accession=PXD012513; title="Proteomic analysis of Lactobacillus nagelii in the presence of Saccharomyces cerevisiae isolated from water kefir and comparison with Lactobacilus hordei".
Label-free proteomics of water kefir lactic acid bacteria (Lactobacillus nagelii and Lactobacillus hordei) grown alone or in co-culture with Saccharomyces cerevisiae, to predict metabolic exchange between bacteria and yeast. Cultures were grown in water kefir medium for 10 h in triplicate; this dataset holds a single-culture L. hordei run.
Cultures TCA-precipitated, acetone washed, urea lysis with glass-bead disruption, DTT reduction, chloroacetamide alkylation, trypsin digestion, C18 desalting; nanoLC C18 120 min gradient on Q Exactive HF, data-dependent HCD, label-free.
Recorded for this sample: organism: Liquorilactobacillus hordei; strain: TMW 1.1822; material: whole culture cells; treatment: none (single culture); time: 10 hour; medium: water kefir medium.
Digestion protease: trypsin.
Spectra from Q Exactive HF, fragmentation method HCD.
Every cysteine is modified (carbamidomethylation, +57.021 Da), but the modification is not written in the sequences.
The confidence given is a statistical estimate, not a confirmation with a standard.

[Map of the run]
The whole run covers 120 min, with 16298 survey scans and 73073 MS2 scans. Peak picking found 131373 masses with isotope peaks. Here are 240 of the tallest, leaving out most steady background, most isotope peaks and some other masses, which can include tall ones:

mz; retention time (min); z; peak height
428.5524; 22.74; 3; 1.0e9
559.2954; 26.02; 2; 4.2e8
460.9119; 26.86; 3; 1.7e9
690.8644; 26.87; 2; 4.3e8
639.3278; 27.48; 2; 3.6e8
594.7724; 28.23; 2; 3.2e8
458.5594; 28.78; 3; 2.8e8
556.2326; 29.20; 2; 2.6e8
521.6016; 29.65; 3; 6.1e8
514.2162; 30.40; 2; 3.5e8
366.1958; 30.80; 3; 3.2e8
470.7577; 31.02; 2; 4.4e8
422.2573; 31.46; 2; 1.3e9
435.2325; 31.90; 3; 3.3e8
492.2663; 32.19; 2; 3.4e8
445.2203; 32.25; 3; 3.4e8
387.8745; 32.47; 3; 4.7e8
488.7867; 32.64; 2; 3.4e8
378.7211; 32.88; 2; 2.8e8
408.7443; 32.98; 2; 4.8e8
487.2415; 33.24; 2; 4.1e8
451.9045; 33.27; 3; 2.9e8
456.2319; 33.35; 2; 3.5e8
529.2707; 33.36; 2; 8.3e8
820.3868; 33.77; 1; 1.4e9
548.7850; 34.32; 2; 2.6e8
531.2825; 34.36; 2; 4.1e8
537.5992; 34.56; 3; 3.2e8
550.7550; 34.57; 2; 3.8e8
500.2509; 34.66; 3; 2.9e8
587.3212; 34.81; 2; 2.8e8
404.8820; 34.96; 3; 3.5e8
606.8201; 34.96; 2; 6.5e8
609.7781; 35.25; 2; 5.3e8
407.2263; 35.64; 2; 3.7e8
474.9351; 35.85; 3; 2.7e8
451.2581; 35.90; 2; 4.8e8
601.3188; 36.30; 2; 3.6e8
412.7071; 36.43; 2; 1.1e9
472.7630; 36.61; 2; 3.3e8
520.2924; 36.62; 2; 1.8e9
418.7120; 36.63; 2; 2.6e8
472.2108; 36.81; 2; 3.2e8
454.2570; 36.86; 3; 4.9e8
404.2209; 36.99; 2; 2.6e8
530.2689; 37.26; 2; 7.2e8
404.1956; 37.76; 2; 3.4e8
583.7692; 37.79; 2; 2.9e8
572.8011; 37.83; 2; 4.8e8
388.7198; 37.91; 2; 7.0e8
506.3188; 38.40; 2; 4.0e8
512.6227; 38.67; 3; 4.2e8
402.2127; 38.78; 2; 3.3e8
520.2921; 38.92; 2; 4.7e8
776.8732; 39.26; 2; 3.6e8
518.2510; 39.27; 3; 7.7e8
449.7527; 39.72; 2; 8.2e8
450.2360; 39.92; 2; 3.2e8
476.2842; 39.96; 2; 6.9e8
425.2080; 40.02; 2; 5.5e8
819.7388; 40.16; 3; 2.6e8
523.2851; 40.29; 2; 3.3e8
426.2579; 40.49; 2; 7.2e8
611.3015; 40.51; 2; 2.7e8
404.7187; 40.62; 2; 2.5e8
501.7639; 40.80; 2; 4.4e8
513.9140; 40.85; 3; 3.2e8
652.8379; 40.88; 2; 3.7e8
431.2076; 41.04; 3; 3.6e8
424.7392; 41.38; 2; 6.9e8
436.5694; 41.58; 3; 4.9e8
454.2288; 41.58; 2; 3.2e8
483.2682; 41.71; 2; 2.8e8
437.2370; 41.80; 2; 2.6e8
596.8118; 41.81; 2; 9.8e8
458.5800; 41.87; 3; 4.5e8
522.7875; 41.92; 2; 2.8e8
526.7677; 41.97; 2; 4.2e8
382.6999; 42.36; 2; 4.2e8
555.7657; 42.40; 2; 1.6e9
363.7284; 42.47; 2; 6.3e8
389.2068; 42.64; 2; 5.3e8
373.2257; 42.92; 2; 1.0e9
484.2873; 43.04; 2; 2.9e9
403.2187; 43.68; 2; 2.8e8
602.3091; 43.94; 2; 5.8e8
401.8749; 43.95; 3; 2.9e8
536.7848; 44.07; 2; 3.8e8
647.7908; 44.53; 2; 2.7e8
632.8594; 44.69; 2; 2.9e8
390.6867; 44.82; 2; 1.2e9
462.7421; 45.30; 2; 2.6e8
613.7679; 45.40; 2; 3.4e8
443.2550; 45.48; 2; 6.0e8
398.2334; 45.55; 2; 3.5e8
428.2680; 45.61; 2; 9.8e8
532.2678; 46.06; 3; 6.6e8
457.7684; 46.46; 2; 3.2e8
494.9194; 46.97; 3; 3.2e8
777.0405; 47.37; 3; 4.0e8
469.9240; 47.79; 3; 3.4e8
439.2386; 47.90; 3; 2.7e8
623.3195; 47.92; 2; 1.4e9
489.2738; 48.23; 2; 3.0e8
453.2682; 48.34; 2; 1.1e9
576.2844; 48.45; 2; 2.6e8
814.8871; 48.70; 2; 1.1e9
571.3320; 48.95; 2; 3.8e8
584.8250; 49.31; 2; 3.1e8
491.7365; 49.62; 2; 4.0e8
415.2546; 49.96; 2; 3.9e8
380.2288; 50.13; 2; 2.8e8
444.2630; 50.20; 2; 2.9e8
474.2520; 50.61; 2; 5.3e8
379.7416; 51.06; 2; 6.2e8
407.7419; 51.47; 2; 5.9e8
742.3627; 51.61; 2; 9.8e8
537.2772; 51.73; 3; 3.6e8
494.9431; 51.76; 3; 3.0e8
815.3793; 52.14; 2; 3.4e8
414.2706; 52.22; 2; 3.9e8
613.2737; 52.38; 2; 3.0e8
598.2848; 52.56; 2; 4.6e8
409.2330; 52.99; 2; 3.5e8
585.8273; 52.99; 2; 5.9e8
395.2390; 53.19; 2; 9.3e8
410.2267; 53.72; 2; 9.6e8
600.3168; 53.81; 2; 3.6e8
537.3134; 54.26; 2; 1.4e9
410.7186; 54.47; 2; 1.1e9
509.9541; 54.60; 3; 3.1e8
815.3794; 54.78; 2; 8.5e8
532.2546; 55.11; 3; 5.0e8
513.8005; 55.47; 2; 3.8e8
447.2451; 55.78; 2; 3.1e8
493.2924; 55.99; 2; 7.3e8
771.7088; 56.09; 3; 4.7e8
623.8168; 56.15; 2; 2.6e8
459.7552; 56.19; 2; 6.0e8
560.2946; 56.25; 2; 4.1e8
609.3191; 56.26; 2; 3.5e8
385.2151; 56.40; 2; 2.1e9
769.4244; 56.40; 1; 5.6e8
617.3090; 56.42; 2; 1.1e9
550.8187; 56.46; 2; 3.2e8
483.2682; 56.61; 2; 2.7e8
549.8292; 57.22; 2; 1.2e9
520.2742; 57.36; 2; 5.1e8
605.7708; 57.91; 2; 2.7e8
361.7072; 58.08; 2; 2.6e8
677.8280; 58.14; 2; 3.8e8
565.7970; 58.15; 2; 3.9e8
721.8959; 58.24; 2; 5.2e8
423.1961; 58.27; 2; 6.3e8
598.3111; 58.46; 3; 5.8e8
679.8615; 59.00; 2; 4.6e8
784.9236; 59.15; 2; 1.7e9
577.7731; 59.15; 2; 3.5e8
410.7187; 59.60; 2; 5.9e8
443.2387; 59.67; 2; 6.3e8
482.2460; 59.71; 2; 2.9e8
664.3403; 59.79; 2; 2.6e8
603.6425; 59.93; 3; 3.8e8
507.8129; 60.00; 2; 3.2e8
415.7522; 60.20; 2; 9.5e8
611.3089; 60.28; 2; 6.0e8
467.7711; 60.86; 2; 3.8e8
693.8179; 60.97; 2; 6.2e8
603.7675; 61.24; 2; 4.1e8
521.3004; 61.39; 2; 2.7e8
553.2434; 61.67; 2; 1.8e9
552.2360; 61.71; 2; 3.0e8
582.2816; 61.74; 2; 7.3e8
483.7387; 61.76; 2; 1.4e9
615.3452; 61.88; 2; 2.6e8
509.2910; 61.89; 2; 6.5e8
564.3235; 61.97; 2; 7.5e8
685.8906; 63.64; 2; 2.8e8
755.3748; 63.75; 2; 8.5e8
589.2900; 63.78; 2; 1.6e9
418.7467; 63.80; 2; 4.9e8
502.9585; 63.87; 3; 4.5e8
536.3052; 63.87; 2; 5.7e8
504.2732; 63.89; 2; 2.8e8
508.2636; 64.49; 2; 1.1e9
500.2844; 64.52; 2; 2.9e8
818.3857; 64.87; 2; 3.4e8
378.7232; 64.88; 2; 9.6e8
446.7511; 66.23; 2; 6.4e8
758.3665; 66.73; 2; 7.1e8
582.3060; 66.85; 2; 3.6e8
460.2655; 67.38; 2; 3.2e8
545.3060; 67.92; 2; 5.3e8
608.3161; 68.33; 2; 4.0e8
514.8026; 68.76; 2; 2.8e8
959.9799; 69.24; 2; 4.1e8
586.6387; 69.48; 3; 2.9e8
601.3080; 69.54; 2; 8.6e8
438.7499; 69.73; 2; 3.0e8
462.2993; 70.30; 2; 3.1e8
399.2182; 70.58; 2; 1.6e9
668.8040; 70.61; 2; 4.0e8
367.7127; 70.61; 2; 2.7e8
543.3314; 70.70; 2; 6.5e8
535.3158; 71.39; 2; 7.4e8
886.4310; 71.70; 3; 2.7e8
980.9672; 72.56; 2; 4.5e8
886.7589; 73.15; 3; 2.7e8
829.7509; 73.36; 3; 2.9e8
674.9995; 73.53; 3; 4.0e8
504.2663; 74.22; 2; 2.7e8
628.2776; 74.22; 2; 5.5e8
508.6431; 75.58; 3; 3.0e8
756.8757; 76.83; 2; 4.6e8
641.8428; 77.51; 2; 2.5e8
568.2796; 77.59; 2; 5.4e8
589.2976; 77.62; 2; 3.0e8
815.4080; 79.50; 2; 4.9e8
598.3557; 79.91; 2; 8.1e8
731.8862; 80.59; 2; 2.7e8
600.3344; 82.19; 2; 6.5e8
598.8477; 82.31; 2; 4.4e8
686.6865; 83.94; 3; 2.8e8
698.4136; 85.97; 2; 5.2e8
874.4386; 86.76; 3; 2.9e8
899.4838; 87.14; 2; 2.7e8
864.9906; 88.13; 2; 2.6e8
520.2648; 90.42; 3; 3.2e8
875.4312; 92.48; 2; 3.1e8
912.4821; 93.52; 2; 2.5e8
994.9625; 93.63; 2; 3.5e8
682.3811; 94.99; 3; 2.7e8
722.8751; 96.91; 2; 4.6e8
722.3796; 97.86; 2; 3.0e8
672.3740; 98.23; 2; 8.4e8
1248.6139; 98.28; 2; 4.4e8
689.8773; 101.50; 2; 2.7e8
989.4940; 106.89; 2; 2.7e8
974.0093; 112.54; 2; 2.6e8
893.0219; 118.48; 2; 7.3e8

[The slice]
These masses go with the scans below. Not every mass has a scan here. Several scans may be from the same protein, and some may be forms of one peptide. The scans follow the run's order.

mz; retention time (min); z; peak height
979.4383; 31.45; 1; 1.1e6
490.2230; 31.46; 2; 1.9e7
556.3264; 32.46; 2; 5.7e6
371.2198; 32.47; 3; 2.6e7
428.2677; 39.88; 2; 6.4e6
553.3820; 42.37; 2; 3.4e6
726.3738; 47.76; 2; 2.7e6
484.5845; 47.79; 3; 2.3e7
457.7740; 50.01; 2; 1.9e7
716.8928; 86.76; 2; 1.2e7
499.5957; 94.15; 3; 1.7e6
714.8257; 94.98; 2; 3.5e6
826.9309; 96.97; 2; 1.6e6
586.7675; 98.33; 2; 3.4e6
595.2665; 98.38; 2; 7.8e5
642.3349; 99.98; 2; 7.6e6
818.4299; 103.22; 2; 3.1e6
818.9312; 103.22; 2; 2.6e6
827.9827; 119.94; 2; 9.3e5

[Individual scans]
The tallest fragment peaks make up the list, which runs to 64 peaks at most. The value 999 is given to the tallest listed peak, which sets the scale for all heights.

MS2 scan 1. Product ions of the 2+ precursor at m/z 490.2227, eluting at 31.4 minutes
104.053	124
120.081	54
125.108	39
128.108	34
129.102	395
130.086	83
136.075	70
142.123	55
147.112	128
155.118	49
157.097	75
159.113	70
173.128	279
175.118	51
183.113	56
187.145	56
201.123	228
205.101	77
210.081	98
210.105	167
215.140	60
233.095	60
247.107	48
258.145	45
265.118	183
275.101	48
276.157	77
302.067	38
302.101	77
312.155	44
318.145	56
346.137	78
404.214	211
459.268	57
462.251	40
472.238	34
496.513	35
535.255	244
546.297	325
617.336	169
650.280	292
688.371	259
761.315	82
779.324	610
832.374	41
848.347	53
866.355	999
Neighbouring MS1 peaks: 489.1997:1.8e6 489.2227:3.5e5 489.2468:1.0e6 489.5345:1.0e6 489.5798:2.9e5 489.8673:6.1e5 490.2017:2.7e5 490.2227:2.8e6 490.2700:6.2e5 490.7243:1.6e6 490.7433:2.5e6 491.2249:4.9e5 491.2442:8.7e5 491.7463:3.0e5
Interpreted peaks: 104.053 imm. M; 129.102 y1-18; 130.086 y1-17; 147.112 y1; 173.128 a2; 183.113 b2-18; 201.123 b2; 258.145 y2-18; 276.157 y2; 312.155 b3-18; 404.214 y4; 535.255 y5; 650.280 y6; 761.315 y7-18; 779.324 y7; 848.347 y8-18; 866.355 y8
Proposed sequence: LSEDMGAEK
Reliability: almost certain
Source protein: Exopolyphosphatase (BSQ49_04575, A0A3S6QNK2, Liquorilactobacillus hordei)
Likely also present: EYAASGINR [z=2] - 175.118 y1; 459.268 y4; 546.297 y5; 617.336 y6; 688.371 y7

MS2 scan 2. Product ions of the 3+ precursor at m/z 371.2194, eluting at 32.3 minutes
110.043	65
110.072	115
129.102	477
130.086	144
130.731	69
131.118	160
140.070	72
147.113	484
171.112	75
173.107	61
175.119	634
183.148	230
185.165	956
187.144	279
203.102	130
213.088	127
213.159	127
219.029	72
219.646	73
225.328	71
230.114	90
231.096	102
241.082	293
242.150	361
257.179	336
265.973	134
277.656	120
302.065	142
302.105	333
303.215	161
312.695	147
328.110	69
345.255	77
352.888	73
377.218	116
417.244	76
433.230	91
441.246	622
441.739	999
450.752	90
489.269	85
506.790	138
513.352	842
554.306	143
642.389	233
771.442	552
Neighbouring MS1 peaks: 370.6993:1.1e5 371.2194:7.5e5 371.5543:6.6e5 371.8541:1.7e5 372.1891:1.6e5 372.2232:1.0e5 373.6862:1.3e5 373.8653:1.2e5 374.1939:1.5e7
Interpreted peaks: 175.119 y1; 185.165 a2; 213.159 b2; 242.150 int LQ; 257.179 y4^2; 303.215 y2; 312.695 y5-18^2; 377.218 y6-18^2; 441.246 y7-18^2; 441.739 y7-17^2; 506.790 y8^2; 513.352 y4; 642.389 y5; 771.442 y6
Proposed sequence: VLQEEPIKR
Reliability: almost certain
Source protein: Exopolyphosphatase (BSQ49_04575, A0A3S6QNK2, Liquorilactobacillus hordei)

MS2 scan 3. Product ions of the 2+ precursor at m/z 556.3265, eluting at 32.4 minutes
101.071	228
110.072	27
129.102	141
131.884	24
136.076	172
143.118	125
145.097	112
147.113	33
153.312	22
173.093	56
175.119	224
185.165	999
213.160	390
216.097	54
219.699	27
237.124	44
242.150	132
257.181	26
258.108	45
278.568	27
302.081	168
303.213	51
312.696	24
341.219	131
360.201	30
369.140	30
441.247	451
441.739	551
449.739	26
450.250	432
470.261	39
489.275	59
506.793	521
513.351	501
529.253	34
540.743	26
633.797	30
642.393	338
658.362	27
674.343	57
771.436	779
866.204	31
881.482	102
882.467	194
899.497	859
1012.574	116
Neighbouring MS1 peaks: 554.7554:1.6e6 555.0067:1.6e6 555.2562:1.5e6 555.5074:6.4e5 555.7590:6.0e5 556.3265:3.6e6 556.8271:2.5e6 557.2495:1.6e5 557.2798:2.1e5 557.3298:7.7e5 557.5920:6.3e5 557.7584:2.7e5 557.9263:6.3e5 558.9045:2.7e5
The same neutral mass as scan 2, in a different charge state and at about the same time. The peaks in common include that scan's b2, y1, y2, y4, y4^2, y5, y6 and y8^2.
Interpreted peaks: 101.071 imm. Q; 175.119 y1; 185.165 a2; 213.160 b2; 242.150 int LQ; 257.181 y4^2; 258.108 int QE; 303.213 y2; 312.696 y5-18^2; 341.219 b3; 441.247 y7-18^2; 441.739 y7-17^2; 450.250 y7^2; 470.261 b4; 506.793 y8^2; 513.351 y4; 642.393 y5; 771.436 y6; 881.482 y7-18; 882.467 y7-17; 899.497 y7; 1012.574 y8
Proposed sequence: VLQEEPIKR
Reliability: almost certain
Source protein: Exopolyphosphatase (BSQ49_04575, A0A3S6QNK2, Liquorilactobacillus hordei)

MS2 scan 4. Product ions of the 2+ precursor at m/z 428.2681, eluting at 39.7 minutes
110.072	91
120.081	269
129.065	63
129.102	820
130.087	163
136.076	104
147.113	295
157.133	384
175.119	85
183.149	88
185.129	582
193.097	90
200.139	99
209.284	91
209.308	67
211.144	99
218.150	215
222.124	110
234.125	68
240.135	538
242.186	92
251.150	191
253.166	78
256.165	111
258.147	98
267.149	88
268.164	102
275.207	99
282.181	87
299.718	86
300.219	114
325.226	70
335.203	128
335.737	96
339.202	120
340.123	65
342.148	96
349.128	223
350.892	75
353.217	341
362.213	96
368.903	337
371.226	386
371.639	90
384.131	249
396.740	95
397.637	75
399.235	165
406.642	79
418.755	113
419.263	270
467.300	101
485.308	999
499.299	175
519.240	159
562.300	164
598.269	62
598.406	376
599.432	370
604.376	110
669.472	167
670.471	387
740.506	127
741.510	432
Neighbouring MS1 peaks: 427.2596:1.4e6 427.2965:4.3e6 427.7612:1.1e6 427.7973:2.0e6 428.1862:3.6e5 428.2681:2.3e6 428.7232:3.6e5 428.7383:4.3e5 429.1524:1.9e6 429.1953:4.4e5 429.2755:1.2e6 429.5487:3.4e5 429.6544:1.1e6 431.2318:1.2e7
Interpreted peaks: 129.102 y1-18; 130.087 y1-17; 147.113 y1; 200.139 y2-18; 218.150 y2; 240.135 b2-18; 258.147 b2; 268.164 int IPG; 339.202 int PGLA; 353.217 b3-18; 371.226 b3; 419.263 parent-18^2; 485.308 y5
Proposed sequence: EKIPGLAK
Reliability: highly likely
Source protein: Exopolyphosphatase (BSQ49_04575, A0A3S6QNK2, Liquorilactobacillus hordei)

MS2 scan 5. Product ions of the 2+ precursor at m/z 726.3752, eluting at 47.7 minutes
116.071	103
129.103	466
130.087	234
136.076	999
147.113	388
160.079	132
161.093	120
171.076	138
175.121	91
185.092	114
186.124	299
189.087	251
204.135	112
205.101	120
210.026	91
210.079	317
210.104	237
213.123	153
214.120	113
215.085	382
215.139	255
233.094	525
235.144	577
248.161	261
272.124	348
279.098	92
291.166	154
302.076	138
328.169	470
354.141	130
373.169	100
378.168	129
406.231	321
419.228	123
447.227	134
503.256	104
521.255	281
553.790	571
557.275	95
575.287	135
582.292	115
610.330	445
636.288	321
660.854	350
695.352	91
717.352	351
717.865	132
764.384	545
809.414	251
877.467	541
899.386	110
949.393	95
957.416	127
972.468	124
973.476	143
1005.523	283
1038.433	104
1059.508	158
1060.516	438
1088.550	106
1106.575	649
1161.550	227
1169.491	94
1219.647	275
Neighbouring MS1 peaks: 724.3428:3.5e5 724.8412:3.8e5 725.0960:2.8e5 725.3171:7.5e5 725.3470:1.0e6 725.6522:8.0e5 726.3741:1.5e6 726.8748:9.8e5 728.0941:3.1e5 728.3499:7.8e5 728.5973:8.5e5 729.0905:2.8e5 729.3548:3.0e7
Interpreted peaks: 129.103 y1-18; 130.087 y1-17; 147.113 y1; 205.101 a2; 215.085 b2-18; 215.139 int TI; 233.094 b2; 248.161 y2; 328.169 b3-18; 406.231 y4; 447.227 b4; 521.255 y5; 553.790 y10^2; 557.275 b5-18; 575.287 b5; 610.330 y11^2; 636.288 y6; 660.854 y12^2; 717.865 parent-17^2; 764.384 y7; 877.467 y8; 1005.523 y9; 1088.550 y10-18; 1106.575 y10; 1219.647 y11
Proposed sequence: MTITQIKDDGTTK
Reliability: almost certain
Source protein: Exopolyphosphatase (BSQ49_04575, A0A3S6QNK2, Liquorilactobacillus hordei)
Likely also present: STTTSYNLYQSGK [z=2] - 189.087 b2; 204.135 y2; 291.166 y3; 419.228 y4; 582.292 y5; 809.414 y7; 1059.508 y9

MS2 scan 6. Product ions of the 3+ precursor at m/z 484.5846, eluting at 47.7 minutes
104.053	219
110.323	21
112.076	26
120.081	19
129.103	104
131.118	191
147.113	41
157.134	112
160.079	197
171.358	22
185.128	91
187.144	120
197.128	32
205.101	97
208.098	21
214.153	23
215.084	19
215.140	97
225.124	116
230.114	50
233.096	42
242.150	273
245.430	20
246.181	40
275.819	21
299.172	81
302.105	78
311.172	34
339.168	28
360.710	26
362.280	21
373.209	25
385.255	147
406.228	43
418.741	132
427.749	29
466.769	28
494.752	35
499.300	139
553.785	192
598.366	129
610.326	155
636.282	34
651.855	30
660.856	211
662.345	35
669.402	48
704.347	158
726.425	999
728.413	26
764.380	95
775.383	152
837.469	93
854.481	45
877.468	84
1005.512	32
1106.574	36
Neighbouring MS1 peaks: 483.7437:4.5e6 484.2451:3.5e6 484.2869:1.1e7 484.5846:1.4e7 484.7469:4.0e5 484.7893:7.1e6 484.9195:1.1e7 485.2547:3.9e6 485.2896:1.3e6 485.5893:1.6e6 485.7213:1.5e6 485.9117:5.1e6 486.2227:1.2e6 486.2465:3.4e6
The same neutral mass as scan 5, at another charge and at about the same time. Recurring here: scan 5's y6, y7, y8, y9, y10, y10^2, y11^2 and y12^2.
Interpreted peaks: 104.053 imm. M; 129.103 y1-18; 147.113 y1; 205.101 a2; 215.084 b2-18; 233.096 b2; 406.228 y4; 494.752 y9-17^2; 553.785 y10^2; 610.326 y11^2; 636.282 y6; 651.855 y12-18^2; 660.856 y12^2; 764.380 y7; 877.468 y8; 1005.512 y9; 1106.574 y10
Proposed sequence: MTITQIKDDGTTK
Reliability: almost certain
Source protein: Exopolyphosphatase (BSQ49_04575, A0A3S6QNK2, Liquorilactobacillus hordei)

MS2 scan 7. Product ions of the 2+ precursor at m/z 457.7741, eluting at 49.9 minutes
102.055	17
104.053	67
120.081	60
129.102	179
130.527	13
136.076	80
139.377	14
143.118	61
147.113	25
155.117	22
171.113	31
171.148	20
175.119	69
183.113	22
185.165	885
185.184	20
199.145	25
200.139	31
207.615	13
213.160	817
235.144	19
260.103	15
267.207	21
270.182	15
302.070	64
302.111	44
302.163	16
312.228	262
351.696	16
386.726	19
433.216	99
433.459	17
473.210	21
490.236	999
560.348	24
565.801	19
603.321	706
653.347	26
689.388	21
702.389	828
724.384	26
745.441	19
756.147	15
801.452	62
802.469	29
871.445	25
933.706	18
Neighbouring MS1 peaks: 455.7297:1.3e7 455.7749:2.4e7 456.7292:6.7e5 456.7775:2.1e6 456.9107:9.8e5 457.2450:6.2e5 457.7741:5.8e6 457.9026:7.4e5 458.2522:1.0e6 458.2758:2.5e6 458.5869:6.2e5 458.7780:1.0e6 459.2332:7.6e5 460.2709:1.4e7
Interpreted peaks: 143.118 int LG-28; 171.113 int LG; 171.148 int VV-28; 175.119 y1; 185.165 a2; 199.145 int VV; 213.160 b2; 270.182 int VLG; 302.163 y6^2; 312.228 b3; 351.696 y7^2; 433.216 y4; 473.210 y5-17; 490.236 y5; 603.321 y6; 702.389 y7; 801.452 y8
Proposed sequence: LVVLGGSNR
Reliability: almost certain
Source protein: Exopolyphosphatase (BSQ49_04575, A0A3S6QNK2, Liquorilactobacillus hordei)

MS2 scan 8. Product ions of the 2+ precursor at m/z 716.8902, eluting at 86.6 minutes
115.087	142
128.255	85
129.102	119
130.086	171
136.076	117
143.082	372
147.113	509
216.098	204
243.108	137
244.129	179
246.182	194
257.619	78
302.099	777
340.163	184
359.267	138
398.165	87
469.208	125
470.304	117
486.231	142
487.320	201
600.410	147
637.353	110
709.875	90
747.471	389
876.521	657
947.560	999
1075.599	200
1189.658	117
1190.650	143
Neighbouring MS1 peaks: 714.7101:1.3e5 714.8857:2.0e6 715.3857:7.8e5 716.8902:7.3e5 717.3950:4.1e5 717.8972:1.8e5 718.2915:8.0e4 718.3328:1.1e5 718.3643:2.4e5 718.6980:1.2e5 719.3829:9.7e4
Interpreted peaks: 115.087 a2; 129.102 y1-18; 130.086 y1-17; 143.082 b2; 147.113 y1; 216.098 int TN; 243.108 int NQ; 244.129 b3; 246.182 y2; 340.163 b4-18; 359.267 y3; 469.208 b5-17; 470.304 y4-17; 486.231 b5; 487.320 y4; 600.410 y5; 637.353 y11-17^2; 747.471 y6; 876.521 y7; 947.560 y8; 1189.658 y10
Proposed sequence: AATNQAEFLQLVK
Reliability: almost certain
Source protein: Exopolyphosphatase (BSQ49_04575, A0A3S6QNK2, Liquorilactobacillus hordei)

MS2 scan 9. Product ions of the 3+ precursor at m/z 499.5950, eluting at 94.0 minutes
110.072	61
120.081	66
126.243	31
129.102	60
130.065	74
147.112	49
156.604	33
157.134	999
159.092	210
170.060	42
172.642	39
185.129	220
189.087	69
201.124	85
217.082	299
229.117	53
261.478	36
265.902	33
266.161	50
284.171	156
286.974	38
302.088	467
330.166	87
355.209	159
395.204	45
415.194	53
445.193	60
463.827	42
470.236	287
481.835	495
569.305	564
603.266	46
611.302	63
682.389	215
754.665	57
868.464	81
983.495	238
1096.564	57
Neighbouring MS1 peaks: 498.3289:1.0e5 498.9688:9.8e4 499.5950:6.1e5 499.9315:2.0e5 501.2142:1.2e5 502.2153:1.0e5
Interpreted peaks: 110.072 imm. H; 129.102 y1-18; 147.112 y1; 157.134 a2; 159.092 imm. W; 185.129 b2; 189.087 int TD-28; 201.124 int DI-28; 217.082 int TD; 229.117 int DI; 266.161 y2-18; 284.171 y2; 330.166 int LTD; 355.209 y3; 415.194 int IDW; 445.193 int TDID; 470.236 y4; 569.305 y5; 611.302 b6-18; 682.389 y6; 868.464 y7; 983.495 y8
Proposed sequence: ALTDIDWLVDAHK
Reliability: almost certain
Source protein: Exopolyphosphatase (BSQ49_04575, A0A3S6QNK2, Liquorilactobacillus hordei)

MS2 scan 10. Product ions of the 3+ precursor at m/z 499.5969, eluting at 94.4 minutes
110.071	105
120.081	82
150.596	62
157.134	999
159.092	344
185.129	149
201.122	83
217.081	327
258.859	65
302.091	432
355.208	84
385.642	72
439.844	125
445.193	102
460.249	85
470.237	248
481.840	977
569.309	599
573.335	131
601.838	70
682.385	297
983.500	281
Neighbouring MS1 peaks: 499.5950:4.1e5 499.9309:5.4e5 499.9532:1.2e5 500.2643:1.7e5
The same precursor as scan 9 and at about the same time. Recurring here: scan 9's b2, y3, y4, y5, y6 and y8.
Interpreted peaks: 110.071 imm. H; 157.134 a2; 159.092 imm. W; 185.129 b2; 217.081 int TD; 355.208 y3; 445.193 int TDID; 470.237 y4; 569.309 y5; 682.385 y6; 983.500 y8
Proposed sequence: ALTDIDWLVDAHK
Reliability: almost certain
Source protein: Exopolyphosphatase (BSQ49_04575, A0A3S6QNK2, Liquorilactobacillus hordei)

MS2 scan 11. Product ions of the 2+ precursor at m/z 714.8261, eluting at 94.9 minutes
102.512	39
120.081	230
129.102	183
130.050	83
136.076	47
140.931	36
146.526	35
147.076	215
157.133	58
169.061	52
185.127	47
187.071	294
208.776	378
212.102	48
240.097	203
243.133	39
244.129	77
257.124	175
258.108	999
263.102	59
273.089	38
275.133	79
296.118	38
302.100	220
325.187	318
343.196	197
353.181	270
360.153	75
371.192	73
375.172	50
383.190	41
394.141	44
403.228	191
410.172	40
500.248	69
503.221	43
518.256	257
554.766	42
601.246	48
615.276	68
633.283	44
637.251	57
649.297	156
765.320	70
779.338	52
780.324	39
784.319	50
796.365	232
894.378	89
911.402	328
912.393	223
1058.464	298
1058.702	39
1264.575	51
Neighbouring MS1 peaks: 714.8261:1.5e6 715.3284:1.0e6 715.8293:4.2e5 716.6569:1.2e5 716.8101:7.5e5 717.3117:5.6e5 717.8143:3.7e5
Interpreted peaks: 120.081 imm. F; 130.050 y1-17; 147.076 y1; 157.133 int AL-28; 169.061 b2-18; 185.127 int AL; 187.071 b2; 240.097 b3-18; 244.129 int DK; 257.124 y2-18; 258.108 b3; 263.102 int FD; 275.133 y2; 343.196 a4; 353.181 b4-18; 371.192 b4; 375.172 int MDK; 394.141 int DFM; 403.228 y3; 410.172 int FDF; 500.248 b5-18; 518.256 b5; 615.276 b6-18; 633.283 b6; 649.297 y5; 779.338 y6-17; 796.365 y6; 911.402 b8; 1058.464 y8; 1264.575 b11-18
Proposed sequence: EGALFDFMDKQQ
Reliability: almost certain
Source protein: Exopolyphosphatase (BSQ49_04575, A0A3S6QNK2, Liquorilactobacillus hordei)

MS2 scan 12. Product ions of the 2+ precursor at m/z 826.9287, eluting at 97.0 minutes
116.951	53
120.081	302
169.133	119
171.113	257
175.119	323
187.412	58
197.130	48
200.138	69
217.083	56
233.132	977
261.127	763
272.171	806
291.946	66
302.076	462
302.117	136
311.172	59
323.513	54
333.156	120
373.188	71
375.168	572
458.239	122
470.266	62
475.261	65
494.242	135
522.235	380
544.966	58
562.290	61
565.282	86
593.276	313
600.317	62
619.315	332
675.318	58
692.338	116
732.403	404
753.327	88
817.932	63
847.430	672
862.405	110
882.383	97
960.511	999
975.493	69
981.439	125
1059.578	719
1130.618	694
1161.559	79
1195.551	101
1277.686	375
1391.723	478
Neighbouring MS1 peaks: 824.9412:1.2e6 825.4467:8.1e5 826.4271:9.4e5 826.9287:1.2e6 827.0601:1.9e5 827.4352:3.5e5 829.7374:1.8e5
Interpreted peaks: 120.081 imm. F; 171.113 int AV; 175.119 y1; 197.130 b2-64; 233.132 a2; 261.127 b2; 311.172 b3-64; 333.156 int NFA; 375.168 b3; 458.239 y4-17; 475.261 y4; 494.242 a4; 522.235 b4; 562.290 y5; 565.282 a5; 593.276 b5; 619.315 y6; 675.318 b6-17; 692.338 b6; 732.403 y7; 847.430 y8; 960.511 y9; 1059.578 y10; 1130.618 y11; 1277.686 y12; 1391.723 y13
Proposed sequence: M[+15.9949]INFAVIDLGSNSVR isolated at M+1
Reliability: almost certain
Source protein: Exopolyphosphatase (BSQ49_04575, A0A3S6QNK2, Liquorilactobacillus hordei)

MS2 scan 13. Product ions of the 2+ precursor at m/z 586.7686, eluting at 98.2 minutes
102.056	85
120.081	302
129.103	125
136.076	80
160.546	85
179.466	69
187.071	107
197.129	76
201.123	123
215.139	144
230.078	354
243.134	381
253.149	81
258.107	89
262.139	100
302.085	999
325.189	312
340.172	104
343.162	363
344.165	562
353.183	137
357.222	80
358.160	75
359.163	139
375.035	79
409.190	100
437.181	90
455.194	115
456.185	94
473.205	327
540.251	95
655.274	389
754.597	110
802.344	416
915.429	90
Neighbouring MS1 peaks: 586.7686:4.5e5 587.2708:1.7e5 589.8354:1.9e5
Relative to scan 11, the neutral mass is about 256.12 Da lighter. Recurring here: scan 11's b2 and b3. Shifted by that mass: that scan's y6 to 540.251 (y4 here), y8 to 802.344 (y6 here).
Interpreted peaks: 102.056 a1; 120.081 imm. F; 129.103 y1-18; 187.071 b2; 258.107 b3; 262.139 y2; 353.183 b4-18; 540.251 y4; 655.274 y5; 802.344 y6; 915.429 y7
Proposed sequence: EGALFDFMDK
Reliability: almost certain
Source protein: Exopolyphosphatase (BSQ49_04575, A0A3S6QNK2, Liquorilactobacillus hordei)

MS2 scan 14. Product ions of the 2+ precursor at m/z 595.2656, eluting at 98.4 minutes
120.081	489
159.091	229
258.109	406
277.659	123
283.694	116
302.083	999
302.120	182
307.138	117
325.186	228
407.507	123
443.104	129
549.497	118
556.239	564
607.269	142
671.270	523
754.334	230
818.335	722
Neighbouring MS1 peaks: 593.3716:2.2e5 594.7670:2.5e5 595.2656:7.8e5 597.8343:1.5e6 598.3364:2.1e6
Interpreted peaks: 120.081 imm. F; 258.109 b3; 556.239 y4; 607.269 y5-64; 671.270 y5; 818.335 y6
Proposed sequence: EGALFDFM[+15.9949]DK isolated at M+1
Reliability: highly likely
Source protein: Exopolyphosphatase (BSQ49_04575, A0A3S6QNK2, Liquorilactobacillus hordei)

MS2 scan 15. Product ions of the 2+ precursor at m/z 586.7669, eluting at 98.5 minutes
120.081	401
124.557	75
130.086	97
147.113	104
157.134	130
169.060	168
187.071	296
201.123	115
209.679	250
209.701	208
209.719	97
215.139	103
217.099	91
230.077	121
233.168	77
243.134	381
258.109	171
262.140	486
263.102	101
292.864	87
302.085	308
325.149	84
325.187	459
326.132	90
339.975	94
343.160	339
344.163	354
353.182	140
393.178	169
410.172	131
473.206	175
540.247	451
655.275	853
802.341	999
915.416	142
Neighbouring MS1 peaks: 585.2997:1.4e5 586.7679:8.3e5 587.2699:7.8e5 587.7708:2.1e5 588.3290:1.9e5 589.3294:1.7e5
The same precursor as scan 13 and at about the same time. The peaks in common include that scan's b2, b3, y2, y4, y5, y6 and y7.
Interpreted peaks: 120.081 imm. F; 130.086 y1-17; 147.113 y1; 169.060 b2-18; 187.071 b2; 258.109 b3; 262.140 y2; 263.102 int FD; 353.182 b4-18; 393.178 y3; 410.172 int FDF; 540.247 y4; 655.275 y5; 802.341 y6; 915.416 y7
Proposed sequence: EGALFDFMDK
Reliability: almost certain
Source protein: Exopolyphosphatase (BSQ49_04575, A0A3S6QNK2, Liquorilactobacillus hordei)

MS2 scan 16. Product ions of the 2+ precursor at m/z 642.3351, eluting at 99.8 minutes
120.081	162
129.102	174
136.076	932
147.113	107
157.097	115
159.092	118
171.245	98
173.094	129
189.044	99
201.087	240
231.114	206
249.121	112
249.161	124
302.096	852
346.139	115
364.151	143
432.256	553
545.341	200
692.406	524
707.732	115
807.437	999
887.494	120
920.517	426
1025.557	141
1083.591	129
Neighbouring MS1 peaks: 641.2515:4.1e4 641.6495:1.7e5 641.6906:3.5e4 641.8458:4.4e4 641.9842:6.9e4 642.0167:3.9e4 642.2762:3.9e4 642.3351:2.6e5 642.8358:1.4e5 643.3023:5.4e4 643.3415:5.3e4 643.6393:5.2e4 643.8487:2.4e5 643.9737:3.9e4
Interpreted peaks: 120.081 imm. F; 129.102 int GV-28; 136.076 imm. Y; 157.097 int GV; 173.094 a2; 201.087 b2; 346.139 b3-18; 364.151 b3; 432.256 y4; 545.341 y5; 692.406 y6; 807.437 y7; 920.517 y8; 1083.591 y9
Proposed sequence: EAYLDFLGVTR
Reliability: almost certain
Source protein: Exopolyphosphatase (BSQ49_04575, A0A3S6QNK2, Liquorilactobacillus hordei)

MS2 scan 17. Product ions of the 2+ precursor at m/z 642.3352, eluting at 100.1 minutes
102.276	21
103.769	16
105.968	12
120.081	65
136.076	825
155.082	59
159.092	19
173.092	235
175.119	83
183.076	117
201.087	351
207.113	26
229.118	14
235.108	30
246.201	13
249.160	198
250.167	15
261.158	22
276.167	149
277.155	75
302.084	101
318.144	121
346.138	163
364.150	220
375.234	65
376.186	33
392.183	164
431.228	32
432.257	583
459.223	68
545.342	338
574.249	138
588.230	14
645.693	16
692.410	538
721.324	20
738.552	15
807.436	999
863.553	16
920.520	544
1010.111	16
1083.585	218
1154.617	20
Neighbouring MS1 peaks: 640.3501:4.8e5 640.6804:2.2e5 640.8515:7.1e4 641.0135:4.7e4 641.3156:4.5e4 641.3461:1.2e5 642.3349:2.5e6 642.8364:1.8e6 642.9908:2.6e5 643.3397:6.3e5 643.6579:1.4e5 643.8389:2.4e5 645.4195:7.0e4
The same precursor as scan 16 and at about the same time. Shared peaks include that scan's b2, b3, y4, y5, y6, y7, y8 and y9.
Interpreted peaks: 120.081 imm. F; 136.076 imm. Y; 173.092 a2; 175.119 y1; 183.076 b2-18; 201.087 b2; 207.113 int AY-28; 229.118 int LD; 235.108 int AY; 249.160 int YL-28; 261.158 int FL; 276.167 y2; 277.155 int YL; 346.138 b3-18; 364.150 b3; 375.234 y3; 376.186 int LDF; 392.183 int YLD; 432.257 y4; 459.223 b4-18; 545.342 y5; 574.249 b5-18; 692.410 y6; 721.324 b6-18; 807.436 y7; 920.520 y8; 1083.585 y9; 1154.617 y10
Proposed sequence: EAYLDFLGVTR
Reliability: almost certain
Source protein: Exopolyphosphatase (BSQ49_04575, A0A3S6QNK2, Liquorilactobacillus hordei)

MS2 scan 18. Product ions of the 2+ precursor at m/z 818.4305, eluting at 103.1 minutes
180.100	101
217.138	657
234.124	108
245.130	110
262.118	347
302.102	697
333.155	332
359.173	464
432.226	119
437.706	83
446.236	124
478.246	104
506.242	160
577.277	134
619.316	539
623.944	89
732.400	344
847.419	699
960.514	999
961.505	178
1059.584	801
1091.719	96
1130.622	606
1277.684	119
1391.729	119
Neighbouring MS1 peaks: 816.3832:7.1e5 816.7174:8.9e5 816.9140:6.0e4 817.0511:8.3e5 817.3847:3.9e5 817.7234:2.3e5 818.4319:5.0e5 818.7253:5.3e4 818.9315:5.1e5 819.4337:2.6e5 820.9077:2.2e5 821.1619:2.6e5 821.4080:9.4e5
Interpreted peaks: 217.138 a2; 234.124 int NF-28; 245.130 b2; 262.118 int NF; 333.155 int NFA; 359.173 b3; 432.226 int NFAV; 446.236 int INFA; 478.246 a4; 506.242 b4; 577.277 b5; 619.316 y6; 732.400 y7; 847.419 y8; 960.514 y9; 1059.584 y10; 1130.622 y11; 1277.684 y12; 1391.729 y13
Proposed sequence: MINFAVIDLGSNSVR
Reliability: almost certain
Source protein: Exopolyphosphatase (BSQ49_04575, A0A3S6QNK2, Liquorilactobacillus hordei)

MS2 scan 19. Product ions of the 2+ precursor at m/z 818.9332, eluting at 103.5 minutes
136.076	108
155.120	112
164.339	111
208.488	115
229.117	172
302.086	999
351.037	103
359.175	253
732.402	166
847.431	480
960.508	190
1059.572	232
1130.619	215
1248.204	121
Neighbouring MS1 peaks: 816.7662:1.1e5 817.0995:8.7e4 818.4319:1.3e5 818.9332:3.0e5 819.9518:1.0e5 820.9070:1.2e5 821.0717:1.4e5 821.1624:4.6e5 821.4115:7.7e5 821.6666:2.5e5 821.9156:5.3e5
Interpreted peaks: 229.117 int ID; 359.175 b3; 732.402 y7; 847.431 y8; 960.508 y9; 1059.572 y10; 1130.619 y11
Proposed sequence: MINFAVIDLGSNSVR isolated at M+1
Reliability: highly likely
Source protein: Exopolyphosphatase (BSQ49_04575, A0A3S6QNK2, Liquorilactobacillus hordei)

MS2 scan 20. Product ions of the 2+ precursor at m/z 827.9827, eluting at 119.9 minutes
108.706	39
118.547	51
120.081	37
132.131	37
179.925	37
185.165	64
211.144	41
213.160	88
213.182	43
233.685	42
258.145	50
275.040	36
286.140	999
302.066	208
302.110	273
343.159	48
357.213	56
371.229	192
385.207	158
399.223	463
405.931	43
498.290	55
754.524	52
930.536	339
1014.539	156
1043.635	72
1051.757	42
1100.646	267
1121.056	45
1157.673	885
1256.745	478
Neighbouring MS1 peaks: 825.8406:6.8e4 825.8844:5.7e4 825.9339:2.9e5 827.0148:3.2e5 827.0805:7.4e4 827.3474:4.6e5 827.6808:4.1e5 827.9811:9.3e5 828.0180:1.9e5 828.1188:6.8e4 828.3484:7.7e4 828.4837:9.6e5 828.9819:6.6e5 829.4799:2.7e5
Interpreted peaks: 185.165 int VI-28; 211.144 int PI; 213.160 int VI; 258.145 a3; 286.140 b3; 371.229 a4; 399.223 b4; 498.290 b5; 930.536 y8; 1043.635 y9; 1100.646 y10; 1157.673 y11; 1256.745 y12
Proposed sequence: ADVIVGGLTPISIIMR
Reliability: highly likely
Source protein: Exopolyphosphatase (BSQ49_04575, A0A3S6QNK2, Liquorilactobacillus hordei)

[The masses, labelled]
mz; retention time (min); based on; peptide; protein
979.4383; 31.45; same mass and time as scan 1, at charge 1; LSEDMGAEK; Exopolyphosphatase (A0A3S6QNK2)
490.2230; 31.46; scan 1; LSEDMGAEK; Exopolyphosphatase (A0A3S6QNK2)
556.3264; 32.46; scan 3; VLQEEPIKR; Exopolyphosphatase (A0A3S6QNK2)
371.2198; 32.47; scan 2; VLQEEPIKR; Exopolyphosphatase (A0A3S6QNK2)
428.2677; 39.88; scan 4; EKIPGLAK; Exopolyphosphatase (A0A3S6QNK2)
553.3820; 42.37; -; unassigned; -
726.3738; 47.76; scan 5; MTITQIKDDGTTK; Exopolyphosphatase (A0A3S6QNK2)
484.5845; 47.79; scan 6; MTITQIKDDGTTK; Exopolyphosphatase (A0A3S6QNK2)
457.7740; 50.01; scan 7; LVVLGGSNR; Exopolyphosphatase (A0A3S6QNK2)
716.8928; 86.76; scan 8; AATNQAEFLQLVK; Exopolyphosphatase (A0A3S6QNK2)
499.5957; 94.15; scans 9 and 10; ALTDIDWLVDAHK; Exopolyphosphatase (A0A3S6QNK2)
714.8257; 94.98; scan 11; EGALFDFMDKQQ; Exopolyphosphatase (A0A3S6QNK2)
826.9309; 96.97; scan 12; M[+15.9949]INFAVIDLGSNSVR isolated at M+1; Exopolyphosphatase (A0A3S6QNK2)
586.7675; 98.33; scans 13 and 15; EGALFDFMDK; Exopolyphosphatase (A0A3S6QNK2)
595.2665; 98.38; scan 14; EGALFDFM[+15.9949]DK isolated at M+1; Exopolyphosphatase (A0A3S6QNK2)
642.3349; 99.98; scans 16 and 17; EAYLDFLGVTR; Exopolyphosphatase (A0A3S6QNK2)
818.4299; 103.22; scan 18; MINFAVIDLGSNSVR; Exopolyphosphatase (A0A3S6QNK2)
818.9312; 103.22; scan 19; MINFAVIDLGSNSVR isolated at M+1; Exopolyphosphatase (A0A3S6QNK2)
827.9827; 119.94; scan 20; ADVIVGGLTPISIIMR; Exopolyphosphatase (A0A3S6QNK2)

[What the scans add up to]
- Scans 1, 2, 3, 4, 5, 6, 7, 8, 9, 10, 11, 12, 13, 14, 15, 16, 17, 18, 19 and 20: 12 peptides of Exopolyphosphatase (BSQ49_04575, A0A3S6QNK2, Liquorilactobacillus hordei). These scans cover residues 1-28, 39-56, 86-98, 113-123, 189-201, 204-212, 256-263, 266-281 and 297-308 of its 308 residues.